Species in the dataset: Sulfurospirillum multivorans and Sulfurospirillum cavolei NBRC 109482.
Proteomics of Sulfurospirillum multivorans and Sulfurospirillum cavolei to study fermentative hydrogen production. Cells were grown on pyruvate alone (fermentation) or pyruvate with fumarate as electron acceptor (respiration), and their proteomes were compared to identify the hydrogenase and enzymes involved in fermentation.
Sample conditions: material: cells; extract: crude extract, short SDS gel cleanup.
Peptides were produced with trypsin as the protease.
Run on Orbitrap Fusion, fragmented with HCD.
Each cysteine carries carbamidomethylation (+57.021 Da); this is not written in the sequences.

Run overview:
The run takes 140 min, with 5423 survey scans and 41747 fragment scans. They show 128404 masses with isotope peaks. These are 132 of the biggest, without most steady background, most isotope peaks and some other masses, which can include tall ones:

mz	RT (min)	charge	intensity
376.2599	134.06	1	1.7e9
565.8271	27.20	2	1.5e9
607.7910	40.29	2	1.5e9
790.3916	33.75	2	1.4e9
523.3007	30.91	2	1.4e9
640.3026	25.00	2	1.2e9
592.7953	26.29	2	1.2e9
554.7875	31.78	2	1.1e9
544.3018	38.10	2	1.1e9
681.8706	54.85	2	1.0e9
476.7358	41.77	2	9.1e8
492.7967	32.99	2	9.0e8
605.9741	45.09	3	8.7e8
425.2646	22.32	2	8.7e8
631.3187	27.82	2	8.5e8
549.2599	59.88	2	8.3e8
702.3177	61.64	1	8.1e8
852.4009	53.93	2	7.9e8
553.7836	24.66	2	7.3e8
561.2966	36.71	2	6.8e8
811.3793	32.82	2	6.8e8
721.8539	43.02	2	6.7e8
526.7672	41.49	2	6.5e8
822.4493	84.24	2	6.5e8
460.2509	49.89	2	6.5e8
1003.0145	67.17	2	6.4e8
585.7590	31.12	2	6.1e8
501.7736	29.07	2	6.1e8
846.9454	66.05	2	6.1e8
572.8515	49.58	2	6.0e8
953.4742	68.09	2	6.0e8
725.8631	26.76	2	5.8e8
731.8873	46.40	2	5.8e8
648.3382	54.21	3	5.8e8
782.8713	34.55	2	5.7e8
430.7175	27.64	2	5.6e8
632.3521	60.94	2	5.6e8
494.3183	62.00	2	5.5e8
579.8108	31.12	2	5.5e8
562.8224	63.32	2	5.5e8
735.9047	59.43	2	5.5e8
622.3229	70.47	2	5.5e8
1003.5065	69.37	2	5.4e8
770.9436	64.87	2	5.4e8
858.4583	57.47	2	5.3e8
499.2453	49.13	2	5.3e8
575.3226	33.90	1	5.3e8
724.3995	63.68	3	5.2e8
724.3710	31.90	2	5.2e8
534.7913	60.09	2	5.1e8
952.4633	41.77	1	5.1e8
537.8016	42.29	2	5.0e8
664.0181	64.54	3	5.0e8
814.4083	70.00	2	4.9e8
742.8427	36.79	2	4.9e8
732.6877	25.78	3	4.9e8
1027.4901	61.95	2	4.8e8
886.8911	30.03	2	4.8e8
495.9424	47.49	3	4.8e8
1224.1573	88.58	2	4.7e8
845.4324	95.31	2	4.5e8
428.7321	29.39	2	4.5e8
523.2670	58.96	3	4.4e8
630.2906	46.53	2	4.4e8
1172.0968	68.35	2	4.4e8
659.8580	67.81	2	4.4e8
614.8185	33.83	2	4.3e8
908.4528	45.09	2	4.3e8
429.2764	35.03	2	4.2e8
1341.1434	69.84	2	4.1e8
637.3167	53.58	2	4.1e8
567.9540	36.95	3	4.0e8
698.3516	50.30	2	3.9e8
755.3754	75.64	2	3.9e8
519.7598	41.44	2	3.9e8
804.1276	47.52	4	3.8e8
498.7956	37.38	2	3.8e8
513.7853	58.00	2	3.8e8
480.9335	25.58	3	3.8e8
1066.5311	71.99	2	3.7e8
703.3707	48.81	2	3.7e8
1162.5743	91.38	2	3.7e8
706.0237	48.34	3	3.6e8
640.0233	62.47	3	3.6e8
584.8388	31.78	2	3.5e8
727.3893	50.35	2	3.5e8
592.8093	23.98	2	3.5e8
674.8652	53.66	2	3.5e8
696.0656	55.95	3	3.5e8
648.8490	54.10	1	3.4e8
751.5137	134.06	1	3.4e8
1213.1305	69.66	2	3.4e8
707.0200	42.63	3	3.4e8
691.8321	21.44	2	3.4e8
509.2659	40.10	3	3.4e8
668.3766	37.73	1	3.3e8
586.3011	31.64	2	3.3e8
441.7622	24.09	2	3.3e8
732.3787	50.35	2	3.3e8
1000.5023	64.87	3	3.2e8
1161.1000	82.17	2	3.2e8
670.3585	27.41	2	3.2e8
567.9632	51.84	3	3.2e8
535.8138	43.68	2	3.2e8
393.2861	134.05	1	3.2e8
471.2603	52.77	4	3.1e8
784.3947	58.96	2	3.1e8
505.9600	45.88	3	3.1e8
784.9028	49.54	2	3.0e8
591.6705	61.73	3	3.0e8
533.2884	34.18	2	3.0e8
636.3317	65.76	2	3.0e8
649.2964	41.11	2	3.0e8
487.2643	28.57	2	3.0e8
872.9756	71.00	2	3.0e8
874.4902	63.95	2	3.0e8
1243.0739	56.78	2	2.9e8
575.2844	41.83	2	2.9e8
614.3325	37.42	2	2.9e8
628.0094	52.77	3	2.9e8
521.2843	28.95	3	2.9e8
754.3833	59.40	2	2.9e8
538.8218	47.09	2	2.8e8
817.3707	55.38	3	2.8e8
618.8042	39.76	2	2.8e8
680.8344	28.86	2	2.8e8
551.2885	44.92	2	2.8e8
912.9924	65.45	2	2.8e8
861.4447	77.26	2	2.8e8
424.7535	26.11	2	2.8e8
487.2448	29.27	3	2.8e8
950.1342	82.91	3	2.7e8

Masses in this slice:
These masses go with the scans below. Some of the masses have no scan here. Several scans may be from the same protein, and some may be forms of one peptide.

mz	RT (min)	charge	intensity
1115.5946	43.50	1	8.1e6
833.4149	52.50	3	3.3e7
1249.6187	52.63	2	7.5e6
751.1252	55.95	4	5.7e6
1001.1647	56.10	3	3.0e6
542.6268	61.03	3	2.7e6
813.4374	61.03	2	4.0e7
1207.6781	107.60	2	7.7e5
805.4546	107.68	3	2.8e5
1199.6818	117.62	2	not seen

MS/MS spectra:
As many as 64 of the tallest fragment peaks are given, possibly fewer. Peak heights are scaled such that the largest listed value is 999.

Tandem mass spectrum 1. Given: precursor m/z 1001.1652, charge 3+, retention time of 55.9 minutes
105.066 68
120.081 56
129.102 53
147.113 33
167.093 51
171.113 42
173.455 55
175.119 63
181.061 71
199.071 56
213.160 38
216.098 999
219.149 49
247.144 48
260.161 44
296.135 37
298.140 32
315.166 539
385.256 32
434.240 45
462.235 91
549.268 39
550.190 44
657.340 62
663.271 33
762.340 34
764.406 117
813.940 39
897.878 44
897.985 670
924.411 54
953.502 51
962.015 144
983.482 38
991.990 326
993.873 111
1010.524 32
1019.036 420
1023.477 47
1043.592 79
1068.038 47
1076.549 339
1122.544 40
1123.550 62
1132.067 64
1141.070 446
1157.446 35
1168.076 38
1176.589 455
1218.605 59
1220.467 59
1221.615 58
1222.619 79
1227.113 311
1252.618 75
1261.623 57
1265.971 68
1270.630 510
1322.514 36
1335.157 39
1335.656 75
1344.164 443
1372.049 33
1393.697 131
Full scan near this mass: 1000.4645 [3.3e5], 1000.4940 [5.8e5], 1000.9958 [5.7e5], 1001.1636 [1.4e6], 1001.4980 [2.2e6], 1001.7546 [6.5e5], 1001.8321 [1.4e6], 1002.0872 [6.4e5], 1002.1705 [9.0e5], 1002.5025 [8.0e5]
Proposed peptide: SQVFSTAEDNQPAVTIHALQGEREFAR
Estimated probability: 0.99
Source protein: Chaperone protein DnaK (dnaK, A0AA86AMD5)
Peak labels: immonium F = 120.081; int(AV) = 171.113; y1 = 175.119; b2-NH3 = 199.071; b2 = 216.098; int(VF-CO) = 219.149; int(VF) = 247.144; b3-NH3 = 298.140; b3 = 315.166; a4 = 434.240; b4 = 462.235; b5 = 549.268; y11^2 = 657.340; y13^2 = 764.406; y14^2 = 813.940; y16^2 = 897.985; y17-NH3^2 = 953.502; y17^2 = 962.015; y18-NH3^2 = 1010.524; y18^2 = 1019.036; y19-NH3^2 = 1068.038; y19^2 = 1076.549; y20-H2O^2 = 1132.067; y20^2 = 1141.070; y21-NH3^2 = 1168.076; y22-NH3^2 = 1218.605; y22^2 = 1227.113; y23-H2O^2 = 1261.623; y23^2 = 1270.630; y24-H2O^2 = 1335.157; y24-NH3^2 = 1335.656; y24^2 = 1344.164; y25^2 = 1393.697

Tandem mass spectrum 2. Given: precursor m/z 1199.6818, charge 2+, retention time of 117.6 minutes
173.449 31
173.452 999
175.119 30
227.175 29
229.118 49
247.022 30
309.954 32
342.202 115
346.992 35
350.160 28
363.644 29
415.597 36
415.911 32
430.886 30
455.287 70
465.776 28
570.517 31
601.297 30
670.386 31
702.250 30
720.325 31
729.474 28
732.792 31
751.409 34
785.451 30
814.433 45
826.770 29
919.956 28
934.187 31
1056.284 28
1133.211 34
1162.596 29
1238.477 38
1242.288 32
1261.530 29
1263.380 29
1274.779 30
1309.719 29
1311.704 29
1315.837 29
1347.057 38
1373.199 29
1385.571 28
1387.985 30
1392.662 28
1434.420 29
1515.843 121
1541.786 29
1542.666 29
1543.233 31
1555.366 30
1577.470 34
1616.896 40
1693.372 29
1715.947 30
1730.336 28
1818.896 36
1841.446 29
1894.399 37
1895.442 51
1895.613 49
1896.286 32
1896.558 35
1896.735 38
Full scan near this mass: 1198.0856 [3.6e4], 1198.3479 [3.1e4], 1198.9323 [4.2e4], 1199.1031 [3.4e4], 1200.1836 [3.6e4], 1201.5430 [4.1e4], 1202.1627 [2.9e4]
Proposed peptide: DILLLDVTPLSLGIETLGGVMTK
Estimated probability: 0.90
Source protein: Chaperone protein DnaK (dnaK, A0AA86AMD5)
Peak labels: b2 = 229.118; b3 = 342.202; b4 = 455.287; y15 = 1515.843; y16 = 1616.896; y17 = 1715.947

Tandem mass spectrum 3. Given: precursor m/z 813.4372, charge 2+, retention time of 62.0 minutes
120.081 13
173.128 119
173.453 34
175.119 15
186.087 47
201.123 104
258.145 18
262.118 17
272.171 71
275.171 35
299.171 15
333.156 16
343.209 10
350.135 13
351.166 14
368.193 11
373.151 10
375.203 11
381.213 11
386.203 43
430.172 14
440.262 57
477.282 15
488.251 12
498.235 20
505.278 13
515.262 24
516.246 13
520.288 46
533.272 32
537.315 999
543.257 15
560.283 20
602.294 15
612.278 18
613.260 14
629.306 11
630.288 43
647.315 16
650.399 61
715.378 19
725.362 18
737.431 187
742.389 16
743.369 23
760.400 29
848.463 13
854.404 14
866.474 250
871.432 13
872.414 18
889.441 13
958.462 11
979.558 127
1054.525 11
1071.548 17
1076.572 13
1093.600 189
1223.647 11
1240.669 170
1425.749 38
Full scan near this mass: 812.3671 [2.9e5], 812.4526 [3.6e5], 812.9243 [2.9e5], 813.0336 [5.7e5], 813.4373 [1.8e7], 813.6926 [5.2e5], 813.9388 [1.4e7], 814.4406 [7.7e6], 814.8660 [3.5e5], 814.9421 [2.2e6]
Proposed peptide: SLGQFNLESIPPAPR
Estimated probability: 0.99
Source protein: Chaperone protein DnaK (dnaK, A0AA86AMD5)
Peak labels: immonium F = 120.081; a2 = 173.128; y1 = 175.119; int(GQ) = 186.087; b2 = 201.123; b3 = 258.145; int(FN) = 262.118; y2 = 272.171; int(LGQ) = 299.171; int(GQF) = 333.156; y3 = 343.209; b4-H2O = 368.193; int(FNL) = 375.203; b4 = 386.203; y4 = 440.262; a5 = 505.278; b5-H2O = 515.262; b5-NH3 = 516.246; y5-NH3 = 520.288; b5 = 533.272; y5 = 537.315; b6-H2O = 629.306; b6-NH3 = 630.288; b6 = 647.315; y6 = 650.399; y7 = 737.431; b7-H2O = 742.389; b7-NH3 = 743.369; b7 = 760.400; y8-H2O = 848.463; y8 = 866.474; b8-H2O = 871.432; b8-NH3 = 872.414; b8 = 889.441; b9-H2O = 958.462; y9 = 979.558; b10-H2O = 1071.548; y10-NH3 = 1076.572; y10 = 1093.600; y11-NH3 = 1223.647; y11 = 1240.669; y13 = 1425.749

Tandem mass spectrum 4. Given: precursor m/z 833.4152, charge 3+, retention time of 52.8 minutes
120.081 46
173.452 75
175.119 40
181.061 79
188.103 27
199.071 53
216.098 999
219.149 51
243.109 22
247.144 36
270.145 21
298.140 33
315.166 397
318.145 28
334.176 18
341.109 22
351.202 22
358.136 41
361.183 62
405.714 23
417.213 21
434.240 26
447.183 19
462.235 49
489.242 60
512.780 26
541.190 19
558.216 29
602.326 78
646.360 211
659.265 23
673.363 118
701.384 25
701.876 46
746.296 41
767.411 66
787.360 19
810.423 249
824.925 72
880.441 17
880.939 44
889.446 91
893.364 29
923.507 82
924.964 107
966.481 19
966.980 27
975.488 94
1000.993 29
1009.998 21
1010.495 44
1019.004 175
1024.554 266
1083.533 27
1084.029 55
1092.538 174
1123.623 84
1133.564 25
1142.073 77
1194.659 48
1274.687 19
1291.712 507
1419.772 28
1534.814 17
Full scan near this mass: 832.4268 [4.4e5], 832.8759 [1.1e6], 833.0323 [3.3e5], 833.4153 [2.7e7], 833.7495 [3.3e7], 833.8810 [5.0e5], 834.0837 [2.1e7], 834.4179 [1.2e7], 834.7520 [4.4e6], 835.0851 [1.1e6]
Relative to scan 1, the neutral mass is about 503.25 Da lighter. Recurring here: that scan's b2, b3, b4 and y1. Moved by the same mass, divided by the ion's charge: that scan's y11^2 to 405.714 (y7^2 here), y13^2 to 512.780 (y9^2 here), y16^2 to 646.360 (y12^2 here), y18^2 to 767.411 (y14^2 here), y19^2 to 824.925 (y15^2 here).
Proposed peptide: SQVFSTAEDNQPAVTIHALQGER
Estimated probability: 0.99
Source protein: Chaperone protein DnaK (dnaK, A0AA86AMD5)
Peak labels: immonium F = 120.081; y1 = 175.119; a2 = 188.103; b2-NH3 = 199.071; b2 = 216.098; int(VF-CO) = 219.149; int(NQ) = 243.109; int(VF) = 247.144; b3-NH3 = 298.140; b3 = 315.166; int(VFS) = 334.176; int(DNQ) = 358.136; y3 = 361.183; y7^2 = 405.714; a4 = 434.240; b4 = 462.235; y4 = 489.242; y9^2 = 512.780; y5 = 602.326; y12^2 = 646.360; y6 = 673.363; y13-H2O^2 = 701.384; y13-NH3^2 = 701.876; y14^2 = 767.411; y7 = 810.423; y15^2 = 824.925; y16-H2O^2 = 880.441; y16-NH3^2 = 880.939; y16^2 = 889.446; y8 = 923.507; y17^2 = 924.964; y18-H2O^2 = 966.481; y18-NH3^2 = 966.980; y18^2 = 975.488; y19-H2O^2 = 1009.998; y19-NH3^2 = 1010.495; y19^2 = 1019.004; y9 = 1024.554; y20-H2O^2 = 1083.533; y20-NH3^2 = 1084.029; y20^2 = 1092.538; y10 = 1123.623; y21-NH3^2 = 1133.564; y21^2 = 1142.073; y11 = 1194.659; y12-NH3 = 1274.687; y12 = 1291.712; y13 = 1419.772

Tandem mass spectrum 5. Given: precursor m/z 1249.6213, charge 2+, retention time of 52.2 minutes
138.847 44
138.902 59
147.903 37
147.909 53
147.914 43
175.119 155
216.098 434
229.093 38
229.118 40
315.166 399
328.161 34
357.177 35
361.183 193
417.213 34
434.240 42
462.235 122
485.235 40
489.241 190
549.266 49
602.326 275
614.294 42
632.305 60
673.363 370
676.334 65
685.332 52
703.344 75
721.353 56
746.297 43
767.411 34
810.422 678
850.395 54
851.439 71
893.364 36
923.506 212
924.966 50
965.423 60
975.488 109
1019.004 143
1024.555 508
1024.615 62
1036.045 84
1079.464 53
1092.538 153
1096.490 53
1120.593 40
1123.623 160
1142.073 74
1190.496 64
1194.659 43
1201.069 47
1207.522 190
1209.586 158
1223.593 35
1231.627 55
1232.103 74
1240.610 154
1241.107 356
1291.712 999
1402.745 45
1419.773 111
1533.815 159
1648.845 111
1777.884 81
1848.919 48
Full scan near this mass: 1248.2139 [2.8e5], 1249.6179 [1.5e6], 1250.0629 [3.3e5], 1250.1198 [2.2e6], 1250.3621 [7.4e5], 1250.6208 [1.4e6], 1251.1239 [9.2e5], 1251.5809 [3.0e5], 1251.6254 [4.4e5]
The same neutral mass as scan 4, at another charge. Shared peaks include scan 4's y12, y13, y14^2, y17^2, y18^2, y19^2, y20^2 and y21^2.
Proposed peptide: SQVFSTAEDNQPAVTIHALQGER
Estimated probability: 0.99
Source protein: Chaperone protein DnaK (dnaK, A0AA86AMD5)
Peak labels: y1 = 175.119; b2 = 216.098; b3 = 315.166; y3 = 361.183; a4 = 434.240; b4 = 462.235; y4 = 489.241; b5 = 549.266; y5 = 602.326; b6-H2O = 632.305; y6 = 673.363; b7-H2O = 703.344; b7 = 721.353; y14^2 = 767.411; y7 = 810.422; b8 = 850.395; y8 = 923.506; y17^2 = 924.966; b9 = 965.423; y18^2 = 975.488; y19^2 = 1019.004; y9 = 1024.555; b10 = 1079.464; y20^2 = 1092.538; y10 = 1123.623; y21^2 = 1142.073; b11-NH3 = 1190.496; y11 = 1194.659; b11 = 1207.522; precursor-H2O^2 = 1240.610; precursor-NH3^2 = 1241.107; y12 = 1291.712; y13-NH3 = 1402.745; y13 = 1419.773; y14 = 1533.815; y15 = 1648.845; y16 = 1777.884; y17 = 1848.919

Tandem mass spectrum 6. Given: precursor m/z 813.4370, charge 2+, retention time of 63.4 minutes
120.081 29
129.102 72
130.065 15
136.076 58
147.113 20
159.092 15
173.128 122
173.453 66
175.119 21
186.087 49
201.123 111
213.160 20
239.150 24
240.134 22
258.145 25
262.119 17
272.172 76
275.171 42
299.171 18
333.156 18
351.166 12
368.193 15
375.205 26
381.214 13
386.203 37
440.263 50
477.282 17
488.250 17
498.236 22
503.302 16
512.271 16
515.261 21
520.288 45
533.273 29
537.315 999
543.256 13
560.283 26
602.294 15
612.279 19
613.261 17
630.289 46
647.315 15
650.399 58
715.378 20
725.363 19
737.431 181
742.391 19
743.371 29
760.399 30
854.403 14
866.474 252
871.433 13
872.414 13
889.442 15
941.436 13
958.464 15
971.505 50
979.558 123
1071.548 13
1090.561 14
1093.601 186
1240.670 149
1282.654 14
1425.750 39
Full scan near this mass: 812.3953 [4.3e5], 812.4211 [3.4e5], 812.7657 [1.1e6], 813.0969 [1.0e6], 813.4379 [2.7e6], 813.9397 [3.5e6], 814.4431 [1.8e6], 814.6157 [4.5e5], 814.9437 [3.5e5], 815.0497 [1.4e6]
The same precursor as scan 3. Shared peaks include scan 3's y5, y6, y7, y8, y9, y10, y11 and y13.
Proposed peptide: SLGQFNLESIPPAPR
Estimated probability: 0.99
Source protein: Chaperone protein DnaK (dnaK, A0AA86AMD5)
Peak labels: immonium F = 120.081; a2 = 173.128; y1 = 175.119; int(GQ) = 186.087; b2 = 201.123; b3-H2O = 240.134; b3 = 258.145; int(FN) = 262.119; y2 = 272.172; int(LGQ) = 299.171; int(GQF) = 333.156; b4-H2O = 368.193; int(FNL) = 375.205; b4 = 386.203; y4 = 440.263; b5-H2O = 515.261; y5-NH3 = 520.288; b5 = 533.273; y5 = 537.315; b6-NH3 = 630.289; b6 = 647.315; y6 = 650.399; y7 = 737.431; b7-H2O = 742.391; b7-NH3 = 743.371; b7 = 760.399; y8 = 866.474; b8-H2O = 871.433; b8-NH3 = 872.414; b8 = 889.442; b9-H2O = 958.464; y9 = 979.558; b10-H2O = 1071.548; y10 = 1093.601; y11 = 1240.670; y13 = 1425.750

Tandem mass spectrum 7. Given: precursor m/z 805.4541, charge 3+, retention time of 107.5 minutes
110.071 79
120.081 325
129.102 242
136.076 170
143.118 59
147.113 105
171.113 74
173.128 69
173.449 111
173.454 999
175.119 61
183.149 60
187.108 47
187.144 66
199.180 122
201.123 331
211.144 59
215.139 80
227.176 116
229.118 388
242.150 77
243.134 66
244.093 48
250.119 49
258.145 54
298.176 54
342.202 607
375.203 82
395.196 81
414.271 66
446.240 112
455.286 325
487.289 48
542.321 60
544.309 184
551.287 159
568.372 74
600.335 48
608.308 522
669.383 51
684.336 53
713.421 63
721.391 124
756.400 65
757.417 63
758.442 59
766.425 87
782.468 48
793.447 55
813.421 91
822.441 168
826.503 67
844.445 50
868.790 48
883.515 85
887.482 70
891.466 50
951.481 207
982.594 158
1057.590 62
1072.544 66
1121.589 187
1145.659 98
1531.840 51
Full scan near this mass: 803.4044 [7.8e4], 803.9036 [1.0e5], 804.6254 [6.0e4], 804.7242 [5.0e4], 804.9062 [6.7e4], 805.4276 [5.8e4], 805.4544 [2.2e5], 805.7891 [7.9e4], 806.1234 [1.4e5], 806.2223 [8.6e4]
Against scan 2, the neutral mass is about 15.99 Da heavier. The peaks in common include scan 2's b2, b3 and b4. Shifted by that mass: that scan's y15 to 1531.840.
Proposed peptide: DILLLDVTPLSLGIETLGGVM[Oxidation]TK
Estimated probability: 0.99
Source protein: Chaperone protein DnaK (dnaK, A0AA86AMD5)
Peak labels: y1-H2O = 129.102; int(LG-CO) = 143.118; y1 = 147.113; int(LG) = 171.113; int(PL-CO) = 183.149; int(TL-CO) = 187.144; int(IL-CO) = 199.180; a2 = 201.123; int(PL) = 211.144; int(TL) = 215.139; int(IL) = 227.176; b2 = 229.118; int(IE) = 243.134; int(SLG) = 258.145; int(VTP) = 298.176; b3 = 342.202; y3 = 395.196; b4 = 455.286; y5-CH4SO = 487.289; y6-CH4SO = 544.309; y5 = 551.287; b5 = 568.372; y6 = 608.308; y7 = 721.391; y15-H2O^2 = 757.417; y8-CH4SO = 758.442; y15^2 = 766.425; b7 = 782.468; y8 = 822.441; b8 = 883.515; y9-CH4SO = 887.482; y9 = 951.481; y11-CH4SO = 1057.590; y11 = 1121.589; y15 = 1531.840

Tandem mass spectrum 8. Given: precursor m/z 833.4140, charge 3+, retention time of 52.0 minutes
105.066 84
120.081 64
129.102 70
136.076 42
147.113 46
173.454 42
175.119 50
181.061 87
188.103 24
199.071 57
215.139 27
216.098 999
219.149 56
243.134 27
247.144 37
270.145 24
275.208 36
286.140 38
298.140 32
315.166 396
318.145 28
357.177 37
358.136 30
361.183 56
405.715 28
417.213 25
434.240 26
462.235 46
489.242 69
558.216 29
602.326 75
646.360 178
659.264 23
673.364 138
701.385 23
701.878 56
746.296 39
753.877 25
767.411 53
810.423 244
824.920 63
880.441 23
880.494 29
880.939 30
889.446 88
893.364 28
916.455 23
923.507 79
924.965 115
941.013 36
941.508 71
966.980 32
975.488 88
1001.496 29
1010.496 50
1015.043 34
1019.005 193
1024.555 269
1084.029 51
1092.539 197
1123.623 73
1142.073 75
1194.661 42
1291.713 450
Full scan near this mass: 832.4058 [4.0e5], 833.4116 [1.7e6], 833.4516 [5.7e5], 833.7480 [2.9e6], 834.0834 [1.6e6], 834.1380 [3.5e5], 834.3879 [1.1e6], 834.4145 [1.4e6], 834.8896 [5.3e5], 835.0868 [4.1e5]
The same precursor as scan 4. The peaks in common include scan 4's y14^2, y15^2, y16^2, y17^2, y18^2, y19^2, y20^2 and y21^2.
Proposed peptide: SQVFSTAEDNQPAVTIHALQGER
Estimated probability: 0.99
Source protein: Chaperone protein DnaK (dnaK, A0AA86AMD5)
Peak labels: immonium F = 120.081; y1 = 175.119; a2 = 188.103; b2-NH3 = 199.071; int(TI) = 215.139; b2 = 216.098; int(VF-CO) = 219.149; int(VF) = 247.144; b3-NH3 = 298.140; b3 = 315.166; int(DNQ) = 358.136; y3 = 361.183; y7^2 = 405.715; a4 = 434.240; b4 = 462.235; y4 = 489.242; y5 = 602.326; y12^2 = 646.360; y6 = 673.364; y13-H2O^2 = 701.385; y13-NH3^2 = 701.878; y14^2 = 767.411; y7 = 810.423; y15^2 = 824.920; y16-H2O^2 = 880.441; y16-NH3^2 = 880.939; y16^2 = 889.446; y17-NH3^2 = 916.455; y8 = 923.507; y17^2 = 924.965; y18-NH3^2 = 966.980; y18^2 = 975.488; y19-NH3^2 = 1010.496; y19^2 = 1019.005; y9 = 1024.555; y20-NH3^2 = 1084.029; y20^2 = 1092.539; y10 = 1123.623; y21^2 = 1142.073; y11 = 1194.661; y12 = 1291.713

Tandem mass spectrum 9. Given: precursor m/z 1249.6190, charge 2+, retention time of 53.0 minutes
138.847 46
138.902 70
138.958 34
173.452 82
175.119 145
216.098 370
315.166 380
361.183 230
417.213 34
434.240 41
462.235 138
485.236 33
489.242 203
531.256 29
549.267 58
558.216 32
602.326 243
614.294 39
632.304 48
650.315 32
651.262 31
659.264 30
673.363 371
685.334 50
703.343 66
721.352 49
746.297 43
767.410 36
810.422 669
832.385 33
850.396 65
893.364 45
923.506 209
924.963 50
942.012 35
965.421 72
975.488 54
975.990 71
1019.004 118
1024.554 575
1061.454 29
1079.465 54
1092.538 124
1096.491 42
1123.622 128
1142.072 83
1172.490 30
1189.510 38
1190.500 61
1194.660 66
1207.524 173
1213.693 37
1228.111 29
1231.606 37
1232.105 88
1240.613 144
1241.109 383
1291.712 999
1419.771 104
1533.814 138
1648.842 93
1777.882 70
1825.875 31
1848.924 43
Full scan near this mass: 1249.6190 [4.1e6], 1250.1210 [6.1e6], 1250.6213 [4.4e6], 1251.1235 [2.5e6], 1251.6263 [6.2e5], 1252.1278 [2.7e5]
Same neutral mass as scan 4, in a different charge state and at about the same time. The peaks in common include scan 4's y12, y13, y14^2, y17^2, y18^2, y19^2, y20^2 and y21^2.
Proposed peptide: SQVFSTAEDNQPAVTIHALQGER
Estimated probability: 0.99
Source protein: Chaperone protein DnaK (dnaK, A0AA86AMD5)
Peak labels: y1 = 175.119; b2 = 216.098; b3 = 315.166; y3 = 361.183; a4 = 434.240; b4 = 462.235; y4 = 489.242; b5-H2O = 531.256; b5 = 549.267; y5 = 602.326; b6-H2O = 632.304; b6 = 650.315; y6 = 673.363; b7-H2O = 703.343; b7 = 721.352; y14^2 = 767.410; y7 = 810.422; b8-H2O = 832.385; b8 = 850.396; y8 = 923.506; y17^2 = 924.963; b9 = 965.421; y18^2 = 975.488; y18^2 13C = 975.990; y19^2 = 1019.004; y9 = 1024.554; b10-H2O = 1061.454; b10 = 1079.465; y20^2 = 1092.538; y10 = 1123.622; y21^2 = 1142.072; b11-H2O = 1189.510; b11-NH3 = 1190.500; y11 = 1194.660; b11 = 1207.524; precursor-H2O^2 = 1240.613; precursor-NH3^2 = 1241.109; y12 = 1291.712; y13 = 1419.771; y14 = 1533.814; y15 = 1648.842; y16 = 1777.882; b17 = 1825.875; y17 = 1848.924

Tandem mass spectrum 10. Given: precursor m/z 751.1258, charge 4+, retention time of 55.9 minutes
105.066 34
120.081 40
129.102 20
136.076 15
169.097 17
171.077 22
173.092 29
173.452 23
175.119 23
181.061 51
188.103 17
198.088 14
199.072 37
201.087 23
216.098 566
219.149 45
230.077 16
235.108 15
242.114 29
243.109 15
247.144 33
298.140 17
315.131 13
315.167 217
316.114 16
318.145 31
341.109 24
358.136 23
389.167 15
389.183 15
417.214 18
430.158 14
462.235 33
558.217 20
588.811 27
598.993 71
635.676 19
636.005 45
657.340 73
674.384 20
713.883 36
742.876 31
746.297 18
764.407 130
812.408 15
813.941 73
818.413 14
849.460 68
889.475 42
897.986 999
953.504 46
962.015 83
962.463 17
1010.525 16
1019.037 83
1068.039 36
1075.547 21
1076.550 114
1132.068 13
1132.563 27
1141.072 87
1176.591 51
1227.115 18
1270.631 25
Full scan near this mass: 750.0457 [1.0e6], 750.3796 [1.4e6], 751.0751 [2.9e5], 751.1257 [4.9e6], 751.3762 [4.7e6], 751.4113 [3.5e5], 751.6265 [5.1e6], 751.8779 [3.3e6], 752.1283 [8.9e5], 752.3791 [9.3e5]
The same neutral mass as scan 1, at another charge and at about the same time. Recurring here: that scan's y14^2, y16^2, y17^2, y18^2, y19^2, y20^2, y22^2 and y23^2.
Proposed peptide: SQVFSTAEDNQPAVTIHALQGEREFAR
Estimated probability: 0.99
Source protein: Chaperone protein DnaK (dnaK, A0AA86AMD5)
Peak labels: immonium F = 120.081; int(PA) = 169.097; int(TA) = 173.092; y1 = 175.119; a2 = 188.103; b2-H2O = 198.088; b2-NH3 = 199.072; int(AE) = 201.087; b2 = 216.098; int(VF-CO) = 219.149; int(DN) = 230.077; int(FS) = 235.108; int(NQ) = 243.109; int(VF) = 247.144; b3-NH3 = 298.140; int(QGE) = 315.131; b3 = 315.167; int(AED) = 316.114; int(DNQ) = 358.136; int(STAE) = 389.167; int(AEDN) = 430.158; b4 = 462.235; y10^2 = 588.811; y16^3 = 598.993; y11^2 = 657.340; y12^2 = 713.883; y13^2 = 764.407; y14^2 = 813.941; y22^3 = 818.413; y15^2 = 849.460; y16-NH3^2 = 889.475; y16^2 = 897.986; y17-NH3^2 = 953.504; y17^2 = 962.015; y18-NH3^2 = 1010.525; y18^2 = 1019.037; y19-NH3^2 = 1068.039; y19^2 = 1076.550; y20-H2O^2 = 1132.068; y20-NH3^2 = 1132.563; y20^2 = 1141.072; y22^2 = 1227.115; y23^2 = 1270.631

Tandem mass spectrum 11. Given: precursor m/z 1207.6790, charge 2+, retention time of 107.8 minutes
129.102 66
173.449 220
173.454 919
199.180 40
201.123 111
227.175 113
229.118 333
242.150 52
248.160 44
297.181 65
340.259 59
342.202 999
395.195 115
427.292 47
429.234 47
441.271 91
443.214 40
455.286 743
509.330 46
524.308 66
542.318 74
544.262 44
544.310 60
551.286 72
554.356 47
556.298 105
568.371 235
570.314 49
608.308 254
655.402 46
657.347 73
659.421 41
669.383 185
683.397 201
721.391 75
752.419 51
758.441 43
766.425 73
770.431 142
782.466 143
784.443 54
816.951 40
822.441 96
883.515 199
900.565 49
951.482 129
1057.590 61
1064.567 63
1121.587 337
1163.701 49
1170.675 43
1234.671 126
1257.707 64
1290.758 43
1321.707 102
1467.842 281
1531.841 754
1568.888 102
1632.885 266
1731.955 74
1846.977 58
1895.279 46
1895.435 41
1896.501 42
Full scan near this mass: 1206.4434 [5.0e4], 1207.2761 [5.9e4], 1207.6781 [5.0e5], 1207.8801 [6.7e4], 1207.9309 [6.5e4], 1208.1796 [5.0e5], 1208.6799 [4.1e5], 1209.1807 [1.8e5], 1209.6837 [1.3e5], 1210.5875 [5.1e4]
The same neutral mass as scan 7, in a different charge state and at about the same time. Recurring here: scan 7's y5, y6, y7, y8, y9, y11, y15 and y15^2.
Proposed peptide: DILLLDVTPLSLGIETLGGVM[Oxidation]TK
Estimated probability: 0.99
Source protein: Chaperone protein DnaK (dnaK, A0AA86AMD5)
Peak labels: y1-H2O = 129.102; int(IL-CO) = 199.180; a2 = 201.123; int(IL) = 227.175; b2 = 229.118; y2 = 248.160; int(ILL) = 340.259; b3 = 342.202; y3 = 395.195; a4 = 427.292; int(LDVT) = 429.234; int(LLDV) = 441.271; b4 = 455.286; y6-CH4SO = 544.310; y5 = 551.286; b5 = 568.371; y6 = 608.308; a6 = 655.402; b6 = 683.397; y7 = 721.391; y8-CH4SO = 758.441; y15^2 = 766.425; b7 = 782.466; y16^2 = 816.951; y8 = 822.441; b8 = 883.515; y9 = 951.482; y11-CH4SO = 1057.590; y10 = 1064.567; y11 = 1121.587; y12-CH4SO = 1170.675; y12 = 1234.671; y13-CH4SO = 1257.707; y13 = 1321.707; y15-CH4SO = 1467.842; y15 = 1531.841; y16-CH4SO = 1568.888; y16 = 1632.885; y17 = 1731.955; y18 = 1846.977

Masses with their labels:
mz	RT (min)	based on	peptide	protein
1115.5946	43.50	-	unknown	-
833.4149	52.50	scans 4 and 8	SQVFSTAEDNQPAVTIHALQGER	dnaK
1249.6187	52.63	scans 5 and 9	SQVFSTAEDNQPAVTIHALQGER	dnaK
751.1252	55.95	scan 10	SQVFSTAEDNQPAVTIHALQGEREFAR	dnaK
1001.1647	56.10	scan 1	SQVFSTAEDNQPAVTIHALQGEREFAR	dnaK
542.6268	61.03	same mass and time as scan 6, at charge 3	SLGQFNLESIPPAPR	dnaK
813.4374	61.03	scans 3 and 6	SLGQFNLESIPPAPR	dnaK
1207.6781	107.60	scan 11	DILLLDVTPLSLGIETLGGVM[Oxidation]TK	dnaK
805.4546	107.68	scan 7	DILLLDVTPLSLGIETLGGVM[Oxidation]TK	dnaK
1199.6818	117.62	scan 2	DILLLDVTPLSLGIETLGGVMTK	dnaK

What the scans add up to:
- Scans 1, 2, 3, 4, 5, 6, 7, 8, 9, 10 and 11: 4 peptides of Chaperone protein DnaK (dnaK, A0AA86AMD5). These scans cover residues 382-404, 417-443 and 447-461 of its 628 residues.